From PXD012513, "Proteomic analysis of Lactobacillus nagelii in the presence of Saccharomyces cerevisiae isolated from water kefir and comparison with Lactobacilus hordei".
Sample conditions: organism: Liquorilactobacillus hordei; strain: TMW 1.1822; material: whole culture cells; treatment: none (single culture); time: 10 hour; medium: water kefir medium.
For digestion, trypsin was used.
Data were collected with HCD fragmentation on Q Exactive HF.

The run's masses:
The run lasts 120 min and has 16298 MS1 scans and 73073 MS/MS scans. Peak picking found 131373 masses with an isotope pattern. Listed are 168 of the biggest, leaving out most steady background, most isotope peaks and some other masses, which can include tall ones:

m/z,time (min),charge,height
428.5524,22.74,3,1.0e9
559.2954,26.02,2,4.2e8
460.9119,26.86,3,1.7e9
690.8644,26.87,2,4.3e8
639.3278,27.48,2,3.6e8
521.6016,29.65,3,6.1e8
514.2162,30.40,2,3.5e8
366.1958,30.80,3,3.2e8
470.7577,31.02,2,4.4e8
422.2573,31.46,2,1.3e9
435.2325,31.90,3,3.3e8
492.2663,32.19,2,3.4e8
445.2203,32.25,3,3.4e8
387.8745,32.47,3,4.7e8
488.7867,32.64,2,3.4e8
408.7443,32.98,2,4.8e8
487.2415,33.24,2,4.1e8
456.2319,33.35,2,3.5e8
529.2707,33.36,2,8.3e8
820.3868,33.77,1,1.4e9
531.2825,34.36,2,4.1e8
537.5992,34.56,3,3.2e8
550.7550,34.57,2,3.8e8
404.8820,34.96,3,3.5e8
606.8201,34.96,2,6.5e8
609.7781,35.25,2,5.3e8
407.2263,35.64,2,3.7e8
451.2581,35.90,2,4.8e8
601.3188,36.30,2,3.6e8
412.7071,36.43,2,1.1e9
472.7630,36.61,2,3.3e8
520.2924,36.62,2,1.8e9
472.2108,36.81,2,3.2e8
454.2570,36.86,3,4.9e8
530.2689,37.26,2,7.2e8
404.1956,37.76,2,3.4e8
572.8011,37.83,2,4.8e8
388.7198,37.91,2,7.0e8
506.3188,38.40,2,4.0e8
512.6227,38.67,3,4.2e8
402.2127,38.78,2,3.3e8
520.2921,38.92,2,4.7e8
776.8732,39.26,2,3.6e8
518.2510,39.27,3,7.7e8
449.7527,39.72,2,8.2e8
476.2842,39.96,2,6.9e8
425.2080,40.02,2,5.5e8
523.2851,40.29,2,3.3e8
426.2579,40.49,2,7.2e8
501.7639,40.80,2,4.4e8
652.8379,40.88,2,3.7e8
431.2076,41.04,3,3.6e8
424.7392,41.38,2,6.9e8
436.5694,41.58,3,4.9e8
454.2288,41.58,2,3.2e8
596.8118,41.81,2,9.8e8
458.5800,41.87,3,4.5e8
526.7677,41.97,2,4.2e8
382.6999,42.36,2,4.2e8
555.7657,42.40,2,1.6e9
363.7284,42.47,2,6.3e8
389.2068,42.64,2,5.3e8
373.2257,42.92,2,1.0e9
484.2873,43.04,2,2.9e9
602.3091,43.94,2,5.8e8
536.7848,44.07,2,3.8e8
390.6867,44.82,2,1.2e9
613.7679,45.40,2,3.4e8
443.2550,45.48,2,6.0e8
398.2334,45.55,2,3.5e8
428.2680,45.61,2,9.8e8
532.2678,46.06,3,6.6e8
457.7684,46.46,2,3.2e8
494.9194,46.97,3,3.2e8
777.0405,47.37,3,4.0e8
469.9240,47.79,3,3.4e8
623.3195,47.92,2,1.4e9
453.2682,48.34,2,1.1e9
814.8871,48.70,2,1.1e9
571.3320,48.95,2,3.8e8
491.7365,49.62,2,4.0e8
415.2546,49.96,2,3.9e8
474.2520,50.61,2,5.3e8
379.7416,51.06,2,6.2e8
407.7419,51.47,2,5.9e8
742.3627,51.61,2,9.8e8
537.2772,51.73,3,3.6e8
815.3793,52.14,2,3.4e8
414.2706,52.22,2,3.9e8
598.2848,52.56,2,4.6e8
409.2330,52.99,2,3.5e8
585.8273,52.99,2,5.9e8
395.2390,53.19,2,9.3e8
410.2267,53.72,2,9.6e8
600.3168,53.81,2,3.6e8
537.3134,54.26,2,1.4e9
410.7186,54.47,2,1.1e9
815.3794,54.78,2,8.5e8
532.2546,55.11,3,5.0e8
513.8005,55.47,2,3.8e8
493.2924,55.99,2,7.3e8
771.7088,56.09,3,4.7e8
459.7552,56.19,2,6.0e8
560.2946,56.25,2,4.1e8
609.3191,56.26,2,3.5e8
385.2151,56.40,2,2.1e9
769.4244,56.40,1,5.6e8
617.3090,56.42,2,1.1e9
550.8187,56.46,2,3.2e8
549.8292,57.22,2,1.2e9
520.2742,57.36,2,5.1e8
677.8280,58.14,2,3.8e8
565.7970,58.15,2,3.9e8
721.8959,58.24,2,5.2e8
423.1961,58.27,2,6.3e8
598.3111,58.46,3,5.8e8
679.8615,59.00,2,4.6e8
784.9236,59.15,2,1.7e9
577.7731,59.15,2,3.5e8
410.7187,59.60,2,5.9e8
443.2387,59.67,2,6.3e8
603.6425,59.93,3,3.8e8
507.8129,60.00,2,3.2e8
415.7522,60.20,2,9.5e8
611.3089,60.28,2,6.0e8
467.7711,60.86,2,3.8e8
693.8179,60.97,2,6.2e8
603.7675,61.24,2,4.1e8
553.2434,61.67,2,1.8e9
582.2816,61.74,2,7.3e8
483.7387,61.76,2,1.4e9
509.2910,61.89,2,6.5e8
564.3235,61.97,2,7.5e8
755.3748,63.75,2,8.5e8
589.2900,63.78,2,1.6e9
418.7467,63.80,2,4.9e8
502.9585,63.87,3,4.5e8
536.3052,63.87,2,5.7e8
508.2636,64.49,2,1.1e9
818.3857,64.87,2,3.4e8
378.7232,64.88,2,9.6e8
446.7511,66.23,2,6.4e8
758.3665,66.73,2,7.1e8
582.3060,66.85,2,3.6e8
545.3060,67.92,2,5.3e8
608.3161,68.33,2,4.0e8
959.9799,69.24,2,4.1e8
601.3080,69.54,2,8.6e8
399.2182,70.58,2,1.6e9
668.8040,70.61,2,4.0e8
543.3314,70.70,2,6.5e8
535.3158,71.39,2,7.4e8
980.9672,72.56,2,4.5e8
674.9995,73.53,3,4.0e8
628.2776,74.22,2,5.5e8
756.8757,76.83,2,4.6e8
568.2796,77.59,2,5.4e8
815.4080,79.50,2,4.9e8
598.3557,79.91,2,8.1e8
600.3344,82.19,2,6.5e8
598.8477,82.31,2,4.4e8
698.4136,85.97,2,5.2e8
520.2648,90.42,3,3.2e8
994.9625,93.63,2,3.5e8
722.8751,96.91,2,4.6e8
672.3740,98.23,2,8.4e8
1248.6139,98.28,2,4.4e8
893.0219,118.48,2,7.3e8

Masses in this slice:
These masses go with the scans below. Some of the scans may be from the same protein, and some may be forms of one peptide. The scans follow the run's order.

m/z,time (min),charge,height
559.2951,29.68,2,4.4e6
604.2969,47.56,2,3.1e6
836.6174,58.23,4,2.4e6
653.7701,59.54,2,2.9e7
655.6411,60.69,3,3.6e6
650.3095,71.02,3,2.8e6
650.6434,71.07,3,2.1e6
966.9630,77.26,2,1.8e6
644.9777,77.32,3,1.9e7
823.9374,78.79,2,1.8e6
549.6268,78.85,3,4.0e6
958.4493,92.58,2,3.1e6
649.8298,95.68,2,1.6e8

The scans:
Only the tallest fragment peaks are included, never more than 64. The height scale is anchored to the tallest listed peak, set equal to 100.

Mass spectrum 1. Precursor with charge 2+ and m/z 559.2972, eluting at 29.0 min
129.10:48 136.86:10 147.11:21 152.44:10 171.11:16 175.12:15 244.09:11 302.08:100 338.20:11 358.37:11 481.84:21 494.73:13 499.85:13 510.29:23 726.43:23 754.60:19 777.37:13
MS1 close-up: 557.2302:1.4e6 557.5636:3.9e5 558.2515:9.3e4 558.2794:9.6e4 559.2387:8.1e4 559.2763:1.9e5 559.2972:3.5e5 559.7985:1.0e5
Candidates, best first: unknown

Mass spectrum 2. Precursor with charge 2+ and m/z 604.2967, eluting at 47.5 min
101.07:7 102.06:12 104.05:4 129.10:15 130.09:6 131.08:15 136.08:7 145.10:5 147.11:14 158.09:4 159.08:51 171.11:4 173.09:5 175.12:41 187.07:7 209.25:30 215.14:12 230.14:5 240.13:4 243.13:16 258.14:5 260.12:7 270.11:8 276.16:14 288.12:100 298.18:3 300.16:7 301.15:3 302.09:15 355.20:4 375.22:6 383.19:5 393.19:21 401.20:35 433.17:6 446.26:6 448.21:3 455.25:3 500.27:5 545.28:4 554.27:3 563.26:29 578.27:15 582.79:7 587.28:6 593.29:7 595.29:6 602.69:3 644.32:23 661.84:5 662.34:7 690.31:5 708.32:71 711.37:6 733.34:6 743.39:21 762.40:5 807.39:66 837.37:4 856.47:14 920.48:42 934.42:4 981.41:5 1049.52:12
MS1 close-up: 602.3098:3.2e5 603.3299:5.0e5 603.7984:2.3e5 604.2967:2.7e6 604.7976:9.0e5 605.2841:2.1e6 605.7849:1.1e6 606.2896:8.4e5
Candidates, best first:
  TGELVDM[Oxidation]AVEK (confidence 0.99)
Explained peaks:
m/z 147.11: y1+
m/z 276.16: y2+
m/z 375.22: y3+
m/z 446.26: y4+
m/z 593.29: y5+
m/z 708.32: y6+
m/z 807.39: y7+
m/z 920.48: y8+
m/z 1049.52: y9+
m/z 159.08: b2+
m/z 288.12: b3+
m/z 401.20: b4+
m/z 500.27: b5+
m/z 129.10: y1-H2O+
m/z 130.09: y1-NH3+
m/z 258.14: y2-H2O+
m/z 644.32: y6-CH4SO+
m/z 690.31: y6-H2O+
m/z 743.39: y7-CH4SO+
m/z 270.11: b3-H2O+
m/z 383.19: b4-H2O+
m/z 131.08: a2+
m/z 260.12: a3+
m/z 595.29: parent-H2O++
m/z 171.11: int. AV
m/z 187.07: int. GE
m/z 215.14: int. EL-CO
m/z 243.13: int. EL
m/z 300.16: int. GEL
m/z 433.17: int. VDM[Oxidation]A
m/z 102.06: Imm-E
m/z 104.05: Imm-M

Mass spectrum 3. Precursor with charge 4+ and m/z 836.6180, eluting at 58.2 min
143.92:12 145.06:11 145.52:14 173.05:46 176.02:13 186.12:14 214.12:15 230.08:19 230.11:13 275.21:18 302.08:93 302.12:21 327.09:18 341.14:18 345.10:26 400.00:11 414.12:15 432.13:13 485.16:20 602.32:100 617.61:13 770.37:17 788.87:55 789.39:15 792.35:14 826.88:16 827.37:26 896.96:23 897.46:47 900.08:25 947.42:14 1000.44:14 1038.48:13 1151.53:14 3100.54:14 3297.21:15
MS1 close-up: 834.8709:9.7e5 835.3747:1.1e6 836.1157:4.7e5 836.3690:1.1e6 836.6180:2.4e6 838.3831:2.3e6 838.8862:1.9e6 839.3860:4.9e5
Candidates, best first: none found

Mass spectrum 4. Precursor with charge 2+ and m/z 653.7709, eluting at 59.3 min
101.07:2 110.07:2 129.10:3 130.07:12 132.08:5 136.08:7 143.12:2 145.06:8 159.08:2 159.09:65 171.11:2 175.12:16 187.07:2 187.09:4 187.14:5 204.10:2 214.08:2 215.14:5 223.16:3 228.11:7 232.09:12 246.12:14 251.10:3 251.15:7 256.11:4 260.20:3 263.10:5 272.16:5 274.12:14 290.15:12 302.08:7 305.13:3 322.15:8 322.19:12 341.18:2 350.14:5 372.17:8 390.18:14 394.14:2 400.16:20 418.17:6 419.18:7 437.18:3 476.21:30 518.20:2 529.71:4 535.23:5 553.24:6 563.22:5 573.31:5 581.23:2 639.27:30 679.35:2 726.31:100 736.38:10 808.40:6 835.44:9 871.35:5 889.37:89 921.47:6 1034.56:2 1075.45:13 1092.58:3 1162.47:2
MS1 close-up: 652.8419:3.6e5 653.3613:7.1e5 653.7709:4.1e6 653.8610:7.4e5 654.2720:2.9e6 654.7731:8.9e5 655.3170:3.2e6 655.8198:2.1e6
Candidates, best first:
  SGSWYSYGEDR (confidence 0.98)
Explained peaks:
m/z 175.12: y1+
m/z 290.15: y2+
m/z 476.21: y4+
m/z 639.27: y5+
m/z 726.31: y6+
m/z 889.37: y7+
m/z 1075.45: y8+
m/z 145.06: b2+
m/z 232.09: b3+
m/z 418.17: b4+
m/z 581.23: b5+
m/z 871.35: y7-H2O+
m/z 529.71: y8-NH3++
m/z 214.08: b3-H2O+
m/z 400.16: b4-H2O+
m/z 563.22: b5-H2O+
m/z 204.10: a3+
m/z 390.18: a4+
m/z 553.24: a5+
m/z 159.08: int. GE-CO
m/z 187.07: int. GE
m/z 246.12: int. SW-CO
m/z 251.10: int. YS
m/z 256.11: int. SW-H2O
m/z 274.12: int. SW
m/z 437.18: int. SWY
m/z 136.08: Imm-Y
m/z 159.09: Imm-W

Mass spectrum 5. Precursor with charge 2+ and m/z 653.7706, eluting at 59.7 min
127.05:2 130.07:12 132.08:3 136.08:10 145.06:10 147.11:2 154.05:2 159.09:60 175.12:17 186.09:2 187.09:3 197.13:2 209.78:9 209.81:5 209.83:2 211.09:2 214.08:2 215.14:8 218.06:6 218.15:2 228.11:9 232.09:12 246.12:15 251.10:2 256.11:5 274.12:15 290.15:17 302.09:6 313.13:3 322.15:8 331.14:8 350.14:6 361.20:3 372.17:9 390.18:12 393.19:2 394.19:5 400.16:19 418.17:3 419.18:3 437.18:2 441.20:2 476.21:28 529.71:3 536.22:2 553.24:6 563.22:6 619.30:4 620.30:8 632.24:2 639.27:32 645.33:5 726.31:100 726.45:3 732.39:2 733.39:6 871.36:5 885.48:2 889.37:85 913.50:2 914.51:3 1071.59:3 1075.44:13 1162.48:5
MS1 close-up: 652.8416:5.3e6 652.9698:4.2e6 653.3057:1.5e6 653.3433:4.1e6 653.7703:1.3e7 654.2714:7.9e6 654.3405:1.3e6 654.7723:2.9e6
Same precursor as scan 4 and at about the same time. Recurring here: scan 4's b4+, y1+, y2+, y4+, y5+, y6+, y7+ and y8+.
Candidates, best first:
  SGSWYSYGEDR (confidence 0.98)
Explained peaks:
m/z 175.12: y1+
m/z 290.15: y2+
m/z 476.21: y4+
m/z 639.27: y5+
m/z 726.31: y6+
m/z 889.37: y7+
m/z 1075.44: y8+
m/z 1162.48: y9+
m/z 145.06: b2+
m/z 232.09: b3+
m/z 418.17: b4+
m/z 871.36: y7-H2O+
m/z 529.71: y8-NH3++
m/z 127.05: b2-H2O+
m/z 214.08: b3-H2O+
m/z 400.16: b4-H2O+
m/z 563.22: b5-H2O+
m/z 390.18: a4+
m/z 246.12: int. SW-CO
m/z 251.10: int. YS
m/z 256.11: int. SW-H2O
m/z 274.12: int. SW
m/z 313.13: int. GSW-H2O
m/z 331.14: int. GSW
m/z 350.14: int. YGE
m/z 437.18: int. SWY
m/z 136.08: Imm-Y
m/z 159.09: Imm-W

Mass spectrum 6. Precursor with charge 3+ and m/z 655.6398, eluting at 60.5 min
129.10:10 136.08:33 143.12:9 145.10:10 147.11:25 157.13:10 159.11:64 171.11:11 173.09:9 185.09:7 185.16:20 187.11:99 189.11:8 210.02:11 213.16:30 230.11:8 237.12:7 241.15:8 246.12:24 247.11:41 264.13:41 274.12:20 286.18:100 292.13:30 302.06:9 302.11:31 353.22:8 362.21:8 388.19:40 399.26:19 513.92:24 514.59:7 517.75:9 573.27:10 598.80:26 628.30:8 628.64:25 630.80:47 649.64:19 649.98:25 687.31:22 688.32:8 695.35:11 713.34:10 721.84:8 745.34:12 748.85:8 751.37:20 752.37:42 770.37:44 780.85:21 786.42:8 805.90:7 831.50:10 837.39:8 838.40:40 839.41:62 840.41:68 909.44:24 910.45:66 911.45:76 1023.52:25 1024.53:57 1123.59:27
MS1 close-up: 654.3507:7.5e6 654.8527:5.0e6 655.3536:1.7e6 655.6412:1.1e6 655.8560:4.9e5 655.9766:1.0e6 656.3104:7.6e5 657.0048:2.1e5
Candidates, best first:
  QYLADNPETM[Oxidation]HEIM[Oxidation]LK (confidence 0.90)
Explained peaks:
m/z 147.11: y1+
m/z 786.42: y6+
m/z 517.75: y8++
m/z 630.80: y10++
m/z 745.34: y12++
m/z 780.85: y13++
m/z 837.39: y14++
m/z 292.13: b2+
m/z 129.10: y1-H2O+
m/z 598.80: y10-CH4SO++
m/z 748.85: y13-CH4SO++
m/z 274.12: b2-H2O+
m/z 388.19: b3-NH3+
m/z 573.27: b5-H2O+
m/z 687.31: b6-H2O+
m/z 264.13: a2+
m/z 649.64: parent-H2O+++
m/z 649.98: parent-NH3+++
m/z 136.08: Imm-Y
Probable second peptide in the scan: SVVLASGGFGANTK/2 at m/z 654.35, with b2+ 187.11, b3+ 286.18, y3+ 362.21, b4+ 399.26, y8+ 751.37, y9+ 838.40, y10+ 909.44

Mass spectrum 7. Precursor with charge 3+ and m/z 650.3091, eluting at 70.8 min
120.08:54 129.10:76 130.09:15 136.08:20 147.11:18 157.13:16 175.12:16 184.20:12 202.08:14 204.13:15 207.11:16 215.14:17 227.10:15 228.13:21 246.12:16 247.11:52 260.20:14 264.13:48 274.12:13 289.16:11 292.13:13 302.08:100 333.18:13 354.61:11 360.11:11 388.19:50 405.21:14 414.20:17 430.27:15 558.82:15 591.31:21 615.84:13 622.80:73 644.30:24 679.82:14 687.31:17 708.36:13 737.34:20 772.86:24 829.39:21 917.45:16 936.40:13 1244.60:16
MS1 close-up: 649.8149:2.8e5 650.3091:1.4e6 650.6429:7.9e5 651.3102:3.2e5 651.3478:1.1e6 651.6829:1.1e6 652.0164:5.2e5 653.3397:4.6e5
Compared with scan 6, this peptide measures about 15.99 Da lighter. The peaks in common include that scan's b2+ and y1+. Shifted by that mass, divided by the ion's charge: scan 6's y10++ to 622.80, y12++ to 737.34, y13++ to 772.86, y14++ to 829.39.
Candidates, best first:
  QYLADNPETM[Oxidation]HEIMLK (confidence 0.65)
  QYLADNPETMHEIM[Oxidation]LK (confidence 0.35)
Same sequence; the site is what is uncertain.
Explained peaks, taking the likeliest candidate:
m/z 147.11: y1+
m/z 260.20: y2+
m/z 917.45: y7+
m/z 1244.60: y10+
m/z 622.80: y10++
m/z 679.82: y11++
m/z 737.34: y12++
m/z 772.86: y13++
m/z 829.39: y14++
m/z 292.13: b2+
m/z 405.21: b3+
m/z 129.10: y1-H2O+
m/z 130.09: y1-NH3+
m/z 274.12: b2-H2O+
m/z 388.19: b3-NH3+
m/z 687.31: b6-H2O+
m/z 264.13: a2+
m/z 644.30: parent-H2O+++
m/z 227.10: int. PE
m/z 414.20: int. LADN
m/z 136.08: Imm-Y

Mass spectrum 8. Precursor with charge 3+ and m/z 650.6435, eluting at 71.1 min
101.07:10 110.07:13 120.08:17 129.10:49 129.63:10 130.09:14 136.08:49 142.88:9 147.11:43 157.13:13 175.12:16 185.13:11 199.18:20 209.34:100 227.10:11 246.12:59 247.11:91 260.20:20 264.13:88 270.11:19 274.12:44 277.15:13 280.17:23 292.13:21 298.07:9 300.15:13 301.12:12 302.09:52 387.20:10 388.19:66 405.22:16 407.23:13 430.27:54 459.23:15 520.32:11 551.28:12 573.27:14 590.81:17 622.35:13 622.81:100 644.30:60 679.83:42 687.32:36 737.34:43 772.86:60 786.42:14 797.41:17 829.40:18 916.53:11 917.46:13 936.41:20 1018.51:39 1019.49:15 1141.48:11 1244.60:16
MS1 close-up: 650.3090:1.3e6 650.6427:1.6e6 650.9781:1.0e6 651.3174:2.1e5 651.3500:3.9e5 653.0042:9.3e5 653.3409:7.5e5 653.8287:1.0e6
Candidates, best first:
  QYLADNPETMHEIM[Oxidation]LK at M+1 (confidence 0.99)
Explained peaks:
m/z 147.11: y1+
m/z 260.20: y2+
m/z 407.23: y3+
m/z 520.32: y4+
m/z 786.42: y6+
m/z 917.46: y7+
m/z 459.23: y7++
m/z 1018.51: y8+
m/z 1244.60: y10+
m/z 622.81: y10++
m/z 679.83: y11++
m/z 737.34: y12++
m/z 772.86: y13++
m/z 829.40: y14++
m/z 292.13: b2+
m/z 405.22: b3+
m/z 129.10: y1-H2O+
m/z 130.09: y1-NH3+
m/z 590.81: y10-CH4SO++
m/z 274.12: b2-H2O+
m/z 387.20: b3-H2O+
m/z 388.19: b3-NH3+
m/z 573.27: b5-H2O+
m/z 687.32: b6-H2O+
m/z 101.07: a1+
m/z 264.13: a2+
m/z 644.30: parent-H2O+++
m/z 157.13: int. LA-CO
m/z 185.13: int. LA
m/z 227.10: int. PE
m/z 277.15: int. YL
m/z 300.15: int. LAD
m/z 301.12: int. ADN
m/z 110.07: Imm-H
m/z 136.08: Imm-Y

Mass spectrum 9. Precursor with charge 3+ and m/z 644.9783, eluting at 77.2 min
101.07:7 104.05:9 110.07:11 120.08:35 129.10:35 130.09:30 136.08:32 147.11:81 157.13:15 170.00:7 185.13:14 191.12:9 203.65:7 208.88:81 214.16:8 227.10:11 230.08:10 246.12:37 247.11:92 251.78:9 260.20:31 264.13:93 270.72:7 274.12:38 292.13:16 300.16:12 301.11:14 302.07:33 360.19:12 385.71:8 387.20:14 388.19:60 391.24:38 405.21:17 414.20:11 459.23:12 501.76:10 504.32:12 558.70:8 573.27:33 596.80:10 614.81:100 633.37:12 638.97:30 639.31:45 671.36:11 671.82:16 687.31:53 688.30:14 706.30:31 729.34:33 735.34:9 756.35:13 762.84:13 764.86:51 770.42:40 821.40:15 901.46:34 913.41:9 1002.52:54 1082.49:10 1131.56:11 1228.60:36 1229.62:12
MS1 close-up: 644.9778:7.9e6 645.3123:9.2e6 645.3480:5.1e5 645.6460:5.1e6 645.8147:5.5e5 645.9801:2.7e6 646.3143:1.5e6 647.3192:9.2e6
Compared with scan 6, the neutral mass is about 31.98 Da lighter. The peaks in common include that scan's b2+ and y1+. Moved by the same mass, divided by the ion's charge: scan 6's y8++ to 501.76, y10++ to 614.81, y12++ to 729.34, y13++ to 764.86, y14++ to 821.40.
Candidates, best first:
  QYLADNPETMHEIMLK (confidence 0.99)
Explained peaks:
m/z 147.11: y1+
m/z 260.20: y2+
m/z 391.24: y3+
m/z 504.32: y4+
m/z 633.37: y5+
m/z 770.42: y6+
m/z 385.71: y6++
m/z 901.46: y7+
m/z 1002.52: y8+
m/z 501.76: y8++
m/z 1131.56: y9+
m/z 1228.60: y10+
m/z 614.81: y10++
m/z 671.82: y11++
m/z 729.34: y12++
m/z 764.86: y13++
m/z 821.40: y14++
m/z 292.13: b2+
m/z 405.21: b3+
m/z 129.10: y1-H2O+
m/z 130.09: y1-NH3+
m/z 756.35: y13-NH3++
m/z 274.12: b2-H2O+
m/z 387.20: b3-H2O+
m/z 388.19: b3-NH3+
m/z 573.27: b5-H2O+
m/z 687.31: b6-H2O+
m/z 913.41: b8-H2O+
m/z 706.30: b12-H2O++
m/z 762.84: b13-H2O++
m/z 101.07: a1+
m/z 264.13: a2+
m/z 638.97: parent-H2O+++
m/z 639.31: parent-NH3+++
m/z 157.13: int. LA-CO
m/z 185.13: int. LA
m/z 227.10: int. PE
m/z 230.08: int. DN
m/z 300.16: int. LAD
m/z 301.11: int. ADN
m/z 414.20: int. LADN
m/z 104.05: Imm-M
m/z 110.07: Imm-H
m/z 136.08: Imm-Y

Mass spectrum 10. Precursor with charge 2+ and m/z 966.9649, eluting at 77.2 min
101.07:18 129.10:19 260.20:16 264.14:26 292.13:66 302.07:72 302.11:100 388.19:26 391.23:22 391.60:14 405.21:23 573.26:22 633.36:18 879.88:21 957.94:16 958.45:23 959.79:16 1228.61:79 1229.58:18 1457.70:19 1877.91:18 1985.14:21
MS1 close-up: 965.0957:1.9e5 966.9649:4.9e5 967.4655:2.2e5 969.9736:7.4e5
The same neutral mass as scan 9, at another charge and at about the same time. The peaks in common include that scan's b2+, b3+, y2+, y3+, y5+ and y10+.
Candidates, best first:
  QYLADNPETMHEIMLK (confidence 0.90)
Explained peaks:
m/z 260.20: y2+
m/z 391.23: y3+
m/z 633.36: y5+
m/z 1228.61: y10+
m/z 1457.70: y12+
m/z 292.13: b2+
m/z 405.21: b3+
m/z 129.10: y1-H2O+
m/z 388.19: b3-NH3+
m/z 573.26: b5-H2O+
m/z 101.07: a1+
m/z 264.14: a2+
m/z 957.94: parent-H2O++
m/z 958.45: parent-NH3++

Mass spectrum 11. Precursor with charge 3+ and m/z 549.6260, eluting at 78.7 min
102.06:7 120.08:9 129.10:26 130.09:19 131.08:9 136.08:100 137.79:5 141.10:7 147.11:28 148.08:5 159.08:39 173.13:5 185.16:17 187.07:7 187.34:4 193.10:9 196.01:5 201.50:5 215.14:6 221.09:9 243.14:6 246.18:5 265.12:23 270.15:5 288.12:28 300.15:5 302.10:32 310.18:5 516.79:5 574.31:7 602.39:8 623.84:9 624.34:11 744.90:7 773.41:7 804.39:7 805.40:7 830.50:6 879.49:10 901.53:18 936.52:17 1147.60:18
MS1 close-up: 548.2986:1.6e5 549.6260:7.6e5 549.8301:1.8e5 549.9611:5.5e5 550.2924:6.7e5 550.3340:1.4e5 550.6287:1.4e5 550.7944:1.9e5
Against scan 2, the neutral mass is about 439.28 Da heavier. The peaks in common include scan 2's b2+, b3+ and y1+. Shifted by that mass: scan 2's y6+ to 1147.60 (y10+ here).
Candidates, best first:
  TGELVDMAVEKDIVK (confidence 0.99)
Explained peaks:
m/z 147.11: y1+
m/z 246.18: y2+
m/z 602.39: y5+
m/z 830.50: y7+
m/z 901.53: y8+
m/z 516.79: y9++
m/z 1147.60: y10+
m/z 574.31: y10++
m/z 623.84: y11++
m/z 744.90: y13++
m/z 773.41: y14++
m/z 159.08: b2+
m/z 288.12: b3+
m/z 129.10: y1-H2O+
m/z 130.09: y1-NH3+
m/z 131.08: a2+
m/z 300.15: int. GEL
m/z 102.06: Imm-E
m/z 624.34: y11++ isotope

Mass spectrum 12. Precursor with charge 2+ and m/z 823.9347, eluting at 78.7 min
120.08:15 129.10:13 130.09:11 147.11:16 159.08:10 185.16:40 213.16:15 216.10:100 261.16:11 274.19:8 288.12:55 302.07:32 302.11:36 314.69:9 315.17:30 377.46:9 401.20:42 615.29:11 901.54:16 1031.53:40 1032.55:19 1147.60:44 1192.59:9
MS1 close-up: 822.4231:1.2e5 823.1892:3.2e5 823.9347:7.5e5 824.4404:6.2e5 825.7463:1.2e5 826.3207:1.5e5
The same neutral mass as scan 11, in a different charge state and at about the same time. Recurring here: scan 11's b2+, b3+, y1+, y8+ and y10+.
Candidates, best first:
  TGELVDMAVEKDIVK (confidence 0.99)
Explained peaks:
m/z 147.11: y1+
m/z 901.54: y8+
m/z 1147.60: y10+
m/z 159.08: b2+
m/z 288.12: b3+
m/z 401.20: b4+
m/z 615.29: b6+
m/z 129.10: y1-H2O+
m/z 130.09: y1-NH3+

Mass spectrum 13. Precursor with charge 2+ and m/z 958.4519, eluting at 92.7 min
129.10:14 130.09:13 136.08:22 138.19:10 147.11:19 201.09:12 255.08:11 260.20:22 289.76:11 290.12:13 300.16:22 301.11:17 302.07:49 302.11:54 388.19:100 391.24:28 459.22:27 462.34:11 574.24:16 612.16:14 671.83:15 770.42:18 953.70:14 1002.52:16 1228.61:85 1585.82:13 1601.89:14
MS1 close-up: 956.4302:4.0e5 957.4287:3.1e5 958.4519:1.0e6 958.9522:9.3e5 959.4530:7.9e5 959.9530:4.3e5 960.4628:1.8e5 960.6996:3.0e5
Against scan 9, the neutral mass is about 17.02 Da lighter. The peaks in common include that scan's y1+, y2+, y3+, y6+, y8+, y10+ and y11++. Moved by the same mass: that scan's b3+ to 388.19.
Candidates, best first:
  [Gln->pyro-Glu]-QYLADNPETMHEIMLK (confidence 0.99)
Explained peaks:
m/z 147.11: y1+
m/z 260.20: y2+
m/z 391.24: y3+
m/z 770.42: y6+
m/z 1002.52: y8+
m/z 1228.61: y10+
m/z 671.83: y11++
m/z 388.19: b3+
m/z 459.22: b4+
m/z 574.24: b5+
m/z 129.10: y1-H2O+
m/z 130.09: y1-NH3+
m/z 300.16: int. LAD
m/z 301.11: int. ADN
m/z 136.08: Imm-Y

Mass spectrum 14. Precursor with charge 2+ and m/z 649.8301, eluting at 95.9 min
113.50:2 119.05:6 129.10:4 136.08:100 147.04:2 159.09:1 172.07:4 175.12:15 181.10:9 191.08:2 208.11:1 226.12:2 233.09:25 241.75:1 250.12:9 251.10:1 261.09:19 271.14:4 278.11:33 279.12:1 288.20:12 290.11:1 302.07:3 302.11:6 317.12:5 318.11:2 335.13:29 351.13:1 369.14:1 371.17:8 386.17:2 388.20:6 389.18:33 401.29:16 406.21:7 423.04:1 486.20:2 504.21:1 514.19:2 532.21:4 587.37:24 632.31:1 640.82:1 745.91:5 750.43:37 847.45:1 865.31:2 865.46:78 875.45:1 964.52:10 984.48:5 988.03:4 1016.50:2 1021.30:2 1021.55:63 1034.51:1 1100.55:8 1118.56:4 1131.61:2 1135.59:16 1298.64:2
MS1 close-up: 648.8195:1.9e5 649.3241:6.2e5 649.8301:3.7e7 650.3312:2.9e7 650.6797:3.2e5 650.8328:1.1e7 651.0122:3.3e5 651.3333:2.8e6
Candidates, best first: no reliable match

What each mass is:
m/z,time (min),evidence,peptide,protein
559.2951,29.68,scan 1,unknown,-
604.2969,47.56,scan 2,TGELVDM[Oxidation]AVEK,recA
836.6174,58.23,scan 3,unknown,-
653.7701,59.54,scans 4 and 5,SGSWYSYGEDR,recA
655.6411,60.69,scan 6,QYLADNPETM[Oxidation]HEIM[Oxidation]LK,recA
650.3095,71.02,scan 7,QYLADNPETM[Oxidation]HEIMLK (site uncertain),recA
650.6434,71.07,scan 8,QYLADNPETMHEIM[Oxidation]LK at M+1,recA
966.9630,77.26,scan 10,QYLADNPETMHEIMLK,recA
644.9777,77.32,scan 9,QYLADNPETMHEIMLK,recA
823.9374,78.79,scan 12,TGELVDMAVEKDIVK,recA
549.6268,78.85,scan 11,TGELVDMAVEKDIVK,recA
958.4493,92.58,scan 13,[Gln->pyro-Glu]-QYLADNPETMHEIMLK,recA
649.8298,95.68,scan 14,unknown,-

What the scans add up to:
- Scans 2, 4, 5, 6, 7, 8, 9, 10, 11, 12 and 13: 4 peptides of Protein RecA (recA, A0A3Q8C900, Liquorilactobacillus hordei). These scans cover residues 270-284, 286-296 and 306-321 of its 348 residues.